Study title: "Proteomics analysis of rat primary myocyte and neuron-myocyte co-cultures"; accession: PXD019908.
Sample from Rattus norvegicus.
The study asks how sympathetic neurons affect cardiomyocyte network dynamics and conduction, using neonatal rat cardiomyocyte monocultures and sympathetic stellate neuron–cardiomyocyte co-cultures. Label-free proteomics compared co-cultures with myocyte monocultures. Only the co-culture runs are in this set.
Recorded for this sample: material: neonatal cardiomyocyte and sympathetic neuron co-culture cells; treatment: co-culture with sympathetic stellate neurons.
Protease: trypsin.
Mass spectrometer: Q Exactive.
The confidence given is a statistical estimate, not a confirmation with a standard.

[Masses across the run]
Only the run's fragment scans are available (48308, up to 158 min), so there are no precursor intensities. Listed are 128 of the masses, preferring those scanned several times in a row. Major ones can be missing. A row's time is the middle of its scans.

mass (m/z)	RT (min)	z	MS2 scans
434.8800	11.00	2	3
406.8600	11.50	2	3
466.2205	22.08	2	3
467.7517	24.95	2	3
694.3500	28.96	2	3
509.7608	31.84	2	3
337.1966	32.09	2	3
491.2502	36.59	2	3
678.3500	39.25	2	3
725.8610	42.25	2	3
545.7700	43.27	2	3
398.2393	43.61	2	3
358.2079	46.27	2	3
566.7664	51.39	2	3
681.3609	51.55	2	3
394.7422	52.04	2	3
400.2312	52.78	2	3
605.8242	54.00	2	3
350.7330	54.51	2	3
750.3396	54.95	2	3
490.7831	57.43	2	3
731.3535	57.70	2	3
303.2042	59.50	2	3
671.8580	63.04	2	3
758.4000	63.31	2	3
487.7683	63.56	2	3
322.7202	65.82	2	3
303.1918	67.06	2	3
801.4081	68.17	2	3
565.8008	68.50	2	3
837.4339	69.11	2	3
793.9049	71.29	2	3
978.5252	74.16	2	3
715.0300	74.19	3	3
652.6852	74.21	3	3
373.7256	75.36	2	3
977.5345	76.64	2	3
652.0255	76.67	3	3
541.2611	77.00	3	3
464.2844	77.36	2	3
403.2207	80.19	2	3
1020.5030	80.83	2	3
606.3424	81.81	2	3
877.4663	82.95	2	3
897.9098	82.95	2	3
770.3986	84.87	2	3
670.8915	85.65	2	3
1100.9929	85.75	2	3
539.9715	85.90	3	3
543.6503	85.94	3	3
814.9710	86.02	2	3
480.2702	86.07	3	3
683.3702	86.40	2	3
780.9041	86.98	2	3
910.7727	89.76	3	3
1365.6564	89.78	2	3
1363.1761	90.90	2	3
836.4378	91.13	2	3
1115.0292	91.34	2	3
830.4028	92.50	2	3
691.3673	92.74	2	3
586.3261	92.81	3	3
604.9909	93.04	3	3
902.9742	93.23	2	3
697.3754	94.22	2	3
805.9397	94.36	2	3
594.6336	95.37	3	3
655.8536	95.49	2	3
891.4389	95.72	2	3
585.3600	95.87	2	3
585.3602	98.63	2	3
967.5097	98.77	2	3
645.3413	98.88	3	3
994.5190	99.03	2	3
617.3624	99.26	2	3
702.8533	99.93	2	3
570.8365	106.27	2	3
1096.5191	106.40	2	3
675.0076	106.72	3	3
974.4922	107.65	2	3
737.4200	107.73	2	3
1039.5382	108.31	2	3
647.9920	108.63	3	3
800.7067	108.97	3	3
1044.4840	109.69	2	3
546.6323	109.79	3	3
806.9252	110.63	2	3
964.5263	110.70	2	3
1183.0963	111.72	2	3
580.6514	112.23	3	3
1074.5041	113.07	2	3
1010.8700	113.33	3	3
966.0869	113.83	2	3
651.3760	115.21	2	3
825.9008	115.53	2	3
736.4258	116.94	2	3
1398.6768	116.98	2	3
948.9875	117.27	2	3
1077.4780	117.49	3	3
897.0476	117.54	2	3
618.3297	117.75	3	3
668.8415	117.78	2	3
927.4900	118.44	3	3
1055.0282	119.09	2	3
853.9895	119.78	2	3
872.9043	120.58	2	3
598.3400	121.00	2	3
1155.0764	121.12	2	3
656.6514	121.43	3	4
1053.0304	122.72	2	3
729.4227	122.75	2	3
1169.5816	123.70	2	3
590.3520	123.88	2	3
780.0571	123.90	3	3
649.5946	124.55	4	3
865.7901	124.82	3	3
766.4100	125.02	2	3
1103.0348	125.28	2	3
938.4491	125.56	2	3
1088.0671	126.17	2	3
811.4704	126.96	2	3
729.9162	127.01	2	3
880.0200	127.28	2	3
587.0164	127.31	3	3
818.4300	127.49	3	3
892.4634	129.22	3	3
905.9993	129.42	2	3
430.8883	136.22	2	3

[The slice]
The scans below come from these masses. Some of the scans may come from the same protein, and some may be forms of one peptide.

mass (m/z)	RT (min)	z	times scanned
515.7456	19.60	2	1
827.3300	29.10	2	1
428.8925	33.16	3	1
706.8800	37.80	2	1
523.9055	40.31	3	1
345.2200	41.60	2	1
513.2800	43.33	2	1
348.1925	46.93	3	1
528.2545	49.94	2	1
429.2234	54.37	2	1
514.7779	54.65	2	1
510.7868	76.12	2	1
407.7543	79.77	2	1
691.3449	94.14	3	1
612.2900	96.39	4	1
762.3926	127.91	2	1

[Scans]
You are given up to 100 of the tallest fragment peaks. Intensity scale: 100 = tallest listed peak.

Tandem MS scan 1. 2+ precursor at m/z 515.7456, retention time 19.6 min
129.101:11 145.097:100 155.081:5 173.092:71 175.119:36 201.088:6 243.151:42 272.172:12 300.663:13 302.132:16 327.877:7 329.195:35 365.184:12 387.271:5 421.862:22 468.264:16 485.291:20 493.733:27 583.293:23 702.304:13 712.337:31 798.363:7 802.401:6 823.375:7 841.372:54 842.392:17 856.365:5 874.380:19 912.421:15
Matched peaks: 175.119 y1 +R, 272.172 y2 +P, 329.195 y3 +G, 485.291 y4 +R, 243.151 y4^2+, 300.663 y5^2+ +D, 365.184 y6^2+ +E, 173.092 b2 +TA, 302.132 b3 +E, 702.304 b6 +EDR, 856.365 b8 +GP, 468.264 y4-NH3, 583.293 y5-NH3, 712.337 y6-NH3, 841.372 y7-NH3, 912.421 y8-NH3, 155.081 b2-H2O, 145.097 a2, 201.088 int AE
ID: TAEEDRGPR
P(correct): 0.90

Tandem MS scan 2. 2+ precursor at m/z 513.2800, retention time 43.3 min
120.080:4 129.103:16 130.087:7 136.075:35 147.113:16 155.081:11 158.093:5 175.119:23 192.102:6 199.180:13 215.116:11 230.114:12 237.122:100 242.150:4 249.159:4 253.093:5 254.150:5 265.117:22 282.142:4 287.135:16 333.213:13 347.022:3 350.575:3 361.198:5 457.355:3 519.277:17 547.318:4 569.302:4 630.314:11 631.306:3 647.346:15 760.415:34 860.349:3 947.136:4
Matched peaks: nothing assigned
ID: unassigned

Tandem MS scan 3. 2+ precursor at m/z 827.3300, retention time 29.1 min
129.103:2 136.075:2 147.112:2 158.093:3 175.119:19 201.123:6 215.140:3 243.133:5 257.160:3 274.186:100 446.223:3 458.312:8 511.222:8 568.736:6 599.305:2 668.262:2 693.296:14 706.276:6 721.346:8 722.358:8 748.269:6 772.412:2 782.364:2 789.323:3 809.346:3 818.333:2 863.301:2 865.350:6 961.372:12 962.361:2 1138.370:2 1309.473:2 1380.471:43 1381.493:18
Matched peaks: 175.119 y1 +R, 274.186 y2 +V, 693.296 y6, 865.350 y8 +GD, 511.222 y9^2+ +R, 568.736 y10^2+ +D, 706.276 y12^2+ +C(+57.02)D, 243.133 b2 +IE, 789.323 b6, 961.372 b8 +GD, 1380.471 b12, 158.093 y1-NH3, 257.160 y2-NH3, 215.140 a2, 818.333 parent-H2O^2+
ID: IEC(+57.02)DDRGDGSC(+57.02)DVR
P(correct): 0.99

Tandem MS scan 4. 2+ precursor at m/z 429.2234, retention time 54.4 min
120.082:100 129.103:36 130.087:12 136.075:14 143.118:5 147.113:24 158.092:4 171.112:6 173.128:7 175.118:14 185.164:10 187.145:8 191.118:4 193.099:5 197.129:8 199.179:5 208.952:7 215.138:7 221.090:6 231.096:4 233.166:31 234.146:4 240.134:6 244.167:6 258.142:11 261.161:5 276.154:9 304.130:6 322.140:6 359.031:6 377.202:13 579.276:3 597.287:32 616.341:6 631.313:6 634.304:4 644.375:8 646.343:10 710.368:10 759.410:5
Matched peaks: 147.113 y1 +K, 276.154 y2 +E, 377.202 y3 +T, 597.287 y5 +GY, 710.368 y6 +L, 261.161 b2 +FL, 129.103 y1-H2O, 130.087 y1-NH3, 258.142 y2-H2O, 579.276 y5-H2O, 233.166 a2, 143.118 int LG-CO, 171.112 int LG, 193.099 int GY-CO, 221.090 int GY, 231.096 int TE, 304.130 int GYT-H2O, 322.140 int GYT, 120.082 immonium F, 136.075 immonium Y
ID: FLGYTEK
P(correct): 0.99

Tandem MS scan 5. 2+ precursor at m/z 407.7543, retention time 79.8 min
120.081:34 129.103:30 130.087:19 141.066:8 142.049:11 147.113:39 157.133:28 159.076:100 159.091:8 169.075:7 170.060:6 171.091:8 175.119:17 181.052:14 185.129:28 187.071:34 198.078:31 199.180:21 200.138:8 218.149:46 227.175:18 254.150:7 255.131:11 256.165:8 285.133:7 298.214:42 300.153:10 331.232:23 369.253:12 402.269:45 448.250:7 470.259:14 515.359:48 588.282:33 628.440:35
Matched peaks: 147.113 y1 +K, 515.359 y5, 628.440 y6 +L, 187.071 b2 +GE, 300.153 b3 +L, 470.259 b5 +VA, 129.103 y1-H2O, 130.087 y1-NH3, 159.076 a2
ID: GELVAVVK
P(correct): 0.95

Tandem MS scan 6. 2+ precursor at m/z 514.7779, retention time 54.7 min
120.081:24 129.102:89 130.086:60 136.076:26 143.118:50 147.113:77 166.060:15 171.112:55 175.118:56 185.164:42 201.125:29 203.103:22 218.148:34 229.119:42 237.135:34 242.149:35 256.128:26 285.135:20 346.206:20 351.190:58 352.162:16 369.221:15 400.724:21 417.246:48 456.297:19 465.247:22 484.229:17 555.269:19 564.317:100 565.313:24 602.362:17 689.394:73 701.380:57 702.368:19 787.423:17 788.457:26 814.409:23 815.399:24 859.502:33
Matched peaks: 147.113 y1 +K, 218.148 y2 +A, 346.206 y4 +GA, 417.246 y5 +A, 564.317 y6 +F, 701.380 y7 +H, 351.190 y7^2+, 400.724 y8^2+ +V, 229.119 b2 +LD, 465.247 b4 +VH, 129.102 y1-H2O, 130.086 y1-NH3, 201.125 a2, 237.135 int VH, 285.135 int HF, 352.162 int DVH, 120.081 immonium F
ID: LDVHFAGAAK
P(correct): 0.99

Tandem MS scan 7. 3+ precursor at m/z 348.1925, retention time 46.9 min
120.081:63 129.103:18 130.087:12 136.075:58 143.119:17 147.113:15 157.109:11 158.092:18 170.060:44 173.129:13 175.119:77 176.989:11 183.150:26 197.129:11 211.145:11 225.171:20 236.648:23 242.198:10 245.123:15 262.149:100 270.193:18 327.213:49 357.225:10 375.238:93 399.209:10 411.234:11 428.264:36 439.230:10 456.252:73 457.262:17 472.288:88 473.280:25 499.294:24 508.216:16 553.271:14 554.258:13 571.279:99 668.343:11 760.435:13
Matched peaks: 175.119 y1 +R, 262.149 y2 +S, 375.238 y3 +L, 472.288 y4 +P, 236.648 y4^2+, 270.193 b2 +RL, 327.213 b3 +G, 456.252 b4 +E, 571.279 b5 +D, 668.343 b6 +P, 157.109 y1-H2O, 158.092 y1-NH3, 245.123 y2-NH3, 357.225 y3-H2O, 439.230 b4-NH3, 553.271 b5-H2O, 554.258 b5-NH3, 242.198 a2, 428.264 a4, 183.150 int PL-CO, 211.145 int PL
ID: RLGEDPLSR
P(correct): 0.99

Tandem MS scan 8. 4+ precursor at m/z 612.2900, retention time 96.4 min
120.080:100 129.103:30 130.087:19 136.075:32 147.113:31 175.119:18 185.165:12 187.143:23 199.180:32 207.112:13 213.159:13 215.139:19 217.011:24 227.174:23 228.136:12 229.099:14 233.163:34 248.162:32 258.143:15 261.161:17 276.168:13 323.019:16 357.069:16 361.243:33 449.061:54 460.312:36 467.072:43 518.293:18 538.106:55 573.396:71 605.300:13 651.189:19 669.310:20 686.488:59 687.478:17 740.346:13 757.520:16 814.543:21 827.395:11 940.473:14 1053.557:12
Matched peaks: nothing assigned
ID: unknown

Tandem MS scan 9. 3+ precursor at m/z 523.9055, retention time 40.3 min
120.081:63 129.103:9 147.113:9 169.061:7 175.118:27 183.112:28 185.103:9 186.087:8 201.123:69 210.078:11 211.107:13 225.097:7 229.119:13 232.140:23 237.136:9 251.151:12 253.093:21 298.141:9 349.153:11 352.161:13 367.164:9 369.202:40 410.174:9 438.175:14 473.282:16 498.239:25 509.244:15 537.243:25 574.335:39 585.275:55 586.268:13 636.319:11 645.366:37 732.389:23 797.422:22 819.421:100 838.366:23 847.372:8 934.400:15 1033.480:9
Matched peaks: 175.118 y1 +R, 232.140 y2 +G, 369.202 y3 +H, 185.103 y3^2+, 498.239 y4 +E, 585.275 y5 +S, 847.372 y7 +DF, 934.400 y8 +S, 1033.480 y9 +V, 186.087 b2 +GQ, 438.175 b4 +DH, 537.243 b5 +V, 636.319 b6 +V, 838.366 b8 +SD, 169.061 b2-NH3, 509.244 a5, 225.097 int DH-CO, 237.136 int HV, 253.093 int DH, 352.161 int DHV, 120.081 immonium F
ID: GQDHVVSDFSEHGR
P(correct): 0.99

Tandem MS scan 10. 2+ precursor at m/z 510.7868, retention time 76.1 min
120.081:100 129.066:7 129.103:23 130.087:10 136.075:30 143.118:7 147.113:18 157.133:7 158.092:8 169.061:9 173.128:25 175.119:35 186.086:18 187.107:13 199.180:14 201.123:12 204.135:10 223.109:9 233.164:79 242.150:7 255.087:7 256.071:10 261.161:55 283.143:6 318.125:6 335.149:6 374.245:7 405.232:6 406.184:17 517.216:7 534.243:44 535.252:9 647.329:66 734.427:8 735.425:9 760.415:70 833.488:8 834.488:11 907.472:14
Matched peaks: 175.119 y1 +R, 335.149 y2 +C(+57.02), 406.184 y3 +A, 534.243 y4 +Q, 647.329 y5 +I, 760.415 y6 +I, 907.472 y7 +F, 261.161 b2 +IF, 374.245 b3 +I, 158.092 y1-NH3, 318.125 y2-NH3, 517.216 y4-NH3, 233.164 a2, 242.150 int IQ, 120.081 immonium F
ID: IFIIQAC(+57.02)R
P(correct): 0.50
Other contenders: LFIIQAC(+57.02)R, 0.50
I/L variants: identical fragment masses.

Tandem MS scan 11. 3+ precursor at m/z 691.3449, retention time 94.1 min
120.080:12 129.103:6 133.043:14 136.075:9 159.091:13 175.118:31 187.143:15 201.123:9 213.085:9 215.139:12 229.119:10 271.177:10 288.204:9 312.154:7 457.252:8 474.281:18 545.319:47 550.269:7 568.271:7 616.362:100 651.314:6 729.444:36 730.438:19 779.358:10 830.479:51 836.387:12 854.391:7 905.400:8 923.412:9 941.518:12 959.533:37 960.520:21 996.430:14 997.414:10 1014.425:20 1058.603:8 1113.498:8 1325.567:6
Matched peaks: 175.118 y1 +R, 288.204 y2 +L, 474.281 y3 +W, 545.319 y4 +A, 616.362 y5 +A, 729.444 y6 +I, 830.479 y7 +T, 959.533 y8 +E, 1058.603 y9 +V, 568.271 b5, 854.391 b8 +TQG, 1014.425 b9 +C(+57.02), 1113.498 b10 +V, 271.177 y2-NH3, 457.252 y3-NH3, 941.518 y8-H2O, 550.269 b5-H2O, 651.314 b6-H2O, 779.358 b7-H2O, 836.387 b8-H2O, 996.430 b9-H2O, 997.414 b9-NH3, 1325.567 b12-H2O, 187.143 int TI-CO, 201.123 int VE-CO, 215.139 int TI, 229.119 int VE, 133.043 immonium C(cam), 159.091 immonium W
ID: ESTIHTQGC(+57.02)VETIAAWLR
P(correct): 0.99

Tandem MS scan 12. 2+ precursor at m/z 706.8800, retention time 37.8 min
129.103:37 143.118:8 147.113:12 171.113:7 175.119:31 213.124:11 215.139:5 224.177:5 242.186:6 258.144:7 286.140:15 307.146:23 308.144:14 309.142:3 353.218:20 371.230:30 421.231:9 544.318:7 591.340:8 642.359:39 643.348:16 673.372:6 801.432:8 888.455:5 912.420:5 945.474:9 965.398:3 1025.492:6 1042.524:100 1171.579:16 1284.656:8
Matched peaks: 175.119 y1 +R, 544.318 y5, 673.372 y6 +E, 801.432 y8 +GA, 888.455 y9 +S, 945.474 y10 +G, 1042.524 y11 +P, 1171.579 y12 +E, 1284.656 y13 +L, 242.186 b2 +KL, 371.230 b3 +E, 1025.492 y11-NH3, 224.177 b2-H2O, 353.218 b3-H2O, 143.118 int AV-CO, 171.113 int AV
ID: KLEPGSGAEAQAVR
P(correct): 0.99

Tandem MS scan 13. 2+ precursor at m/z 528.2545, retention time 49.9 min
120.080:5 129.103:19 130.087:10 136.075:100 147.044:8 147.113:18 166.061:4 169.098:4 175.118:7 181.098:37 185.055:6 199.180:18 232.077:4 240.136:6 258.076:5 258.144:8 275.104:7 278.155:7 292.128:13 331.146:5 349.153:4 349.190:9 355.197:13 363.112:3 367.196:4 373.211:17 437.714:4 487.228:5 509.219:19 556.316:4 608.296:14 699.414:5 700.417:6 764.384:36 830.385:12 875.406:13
Matched peaks: 147.113 y1 +K, 278.155 y2 +M, 349.190 y3 +A, 509.219 y4 +C(+57.02), 608.296 y5 +V, 764.384 y7 +GV, 292.128 b2 +YQ, 349.153 b3 +G, 129.103 y1-H2O, 130.087 y1-NH3, 875.406 y8-NH3, 275.104 b2-NH3, 331.146 b3-H2O, 232.077 int C(+57.02)A, 136.075 immonium Y
ID: YQGVVC(+57.02)AMK
P(correct): 0.99

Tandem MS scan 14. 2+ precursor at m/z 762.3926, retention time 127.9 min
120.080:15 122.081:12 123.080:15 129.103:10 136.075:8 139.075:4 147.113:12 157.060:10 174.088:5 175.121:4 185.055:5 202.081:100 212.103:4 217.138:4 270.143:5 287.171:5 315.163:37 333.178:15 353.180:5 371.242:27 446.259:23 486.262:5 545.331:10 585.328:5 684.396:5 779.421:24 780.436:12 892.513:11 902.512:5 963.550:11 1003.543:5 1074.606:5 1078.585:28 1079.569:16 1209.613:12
Matched peaks: 147.113 y1 +K, 333.178 y3 +GE, 446.259 y4 +L, 545.331 y5 +V, 779.421 y7 +SF, 892.513 y8 +I, 963.550 y9 +A, 1078.585 y10 +D, 1209.613 y11 +M, 202.081 b2 +SN, 315.163 b3 +L, 129.103 y1-H2O, 185.055 b2-NH3, 174.088 a2, 287.171 a3, 120.080 immonium F
ID: SNLMDAISFVLGEK
P(correct): 0.99

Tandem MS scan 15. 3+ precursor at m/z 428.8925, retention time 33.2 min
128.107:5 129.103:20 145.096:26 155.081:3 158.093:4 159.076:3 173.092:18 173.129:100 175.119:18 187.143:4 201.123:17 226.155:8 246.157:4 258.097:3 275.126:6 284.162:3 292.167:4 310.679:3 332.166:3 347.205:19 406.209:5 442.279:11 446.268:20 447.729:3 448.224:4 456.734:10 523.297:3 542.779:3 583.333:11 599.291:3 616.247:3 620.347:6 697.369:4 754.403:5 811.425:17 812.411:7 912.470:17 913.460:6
Matched peaks: 175.119 y1 +R, 246.157 y2 +A, 347.205 y3 +T, 446.268 y4 +V, 583.333 y5 +H, 292.167 y5^2+, 697.369 y6 +N, 754.403 y7 +G, 811.425 y8 +G, 406.209 y8^2+, 912.470 y9 +T, 456.734 y9^2+, 542.779 y11^2+ +TA, 201.123 b2 +SL, 158.093 y1-NH3, 447.729 y9-H2O^2+, 448.224 y9-NH3^2+, 284.162 b3-H2O, 173.129 a2, 145.096 int TA-CO, 155.081 int TA-H2O, 159.076 int TG, 173.092 int TA
ID: SLTATGGNHVTAR
P(correct): 0.99

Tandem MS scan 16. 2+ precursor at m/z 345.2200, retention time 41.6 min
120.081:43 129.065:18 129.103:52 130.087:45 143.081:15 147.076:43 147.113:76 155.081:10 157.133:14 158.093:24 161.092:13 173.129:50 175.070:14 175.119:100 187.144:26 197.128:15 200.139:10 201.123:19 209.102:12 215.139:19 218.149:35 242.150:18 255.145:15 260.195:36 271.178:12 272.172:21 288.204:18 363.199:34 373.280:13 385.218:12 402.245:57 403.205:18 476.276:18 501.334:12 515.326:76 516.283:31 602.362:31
Matched peaks: nothing assigned
ID: unassigned

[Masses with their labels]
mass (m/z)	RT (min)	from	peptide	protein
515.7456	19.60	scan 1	TAEEDRGPR	Eif3a
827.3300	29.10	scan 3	IEC(+57.02)DDRGDGSC(+57.02)DVR	Flnc
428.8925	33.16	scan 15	SLTATGGNHVTAR	Flnc
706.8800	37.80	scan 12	KLEPGSGAEAQAVR	Flnc
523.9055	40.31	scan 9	GQDHVVSDFSEHGR	Aldh18a1
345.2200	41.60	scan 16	no label	-
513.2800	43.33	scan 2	no label	-
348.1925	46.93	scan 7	RLGEDPLSR	Eif3a
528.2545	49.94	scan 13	YQGVVC(+57.02)AMK	Csde1
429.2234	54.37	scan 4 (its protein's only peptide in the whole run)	FLGYTEK	Ephx1 (rests on one peptide)
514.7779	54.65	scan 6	LDVHFAGAAK	Flnc
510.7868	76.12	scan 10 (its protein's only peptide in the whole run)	IFIIQAC(+57.02)R (I or L uncertain)	Casp6 (or a close relative) (rests on one peptide)
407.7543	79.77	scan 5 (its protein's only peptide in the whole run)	GELVAVVK	Similar to Thioredoxin domain containing protein 6 (Thioredoxin-like protein 2) (Predicted), isoform CRA_b (A6I2D7) (rests on one peptide)
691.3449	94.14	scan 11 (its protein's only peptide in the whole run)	ESTIHTQGC(+57.02)VETIAAWLR	Cd63 (rests on one peptide)
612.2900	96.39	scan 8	no label	-
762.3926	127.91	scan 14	SNLMDAISFVLGEK	Smc1a

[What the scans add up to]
- Scans 1 and 7: 2 peptides of Eukaryotic translation initiation factor 3 subunit A (Eif3a, Q1JU68). These scans cover residues 877-885 and 1041-1049 of its 1354 residues.
- Scans 3, 6, 12 and 15: 4 peptides of Filamin-C (Flnc, D3ZHA0). These scans cover residues 617-630, 903-912, 1015-1028 and 1280-1292 of its 2726 residues.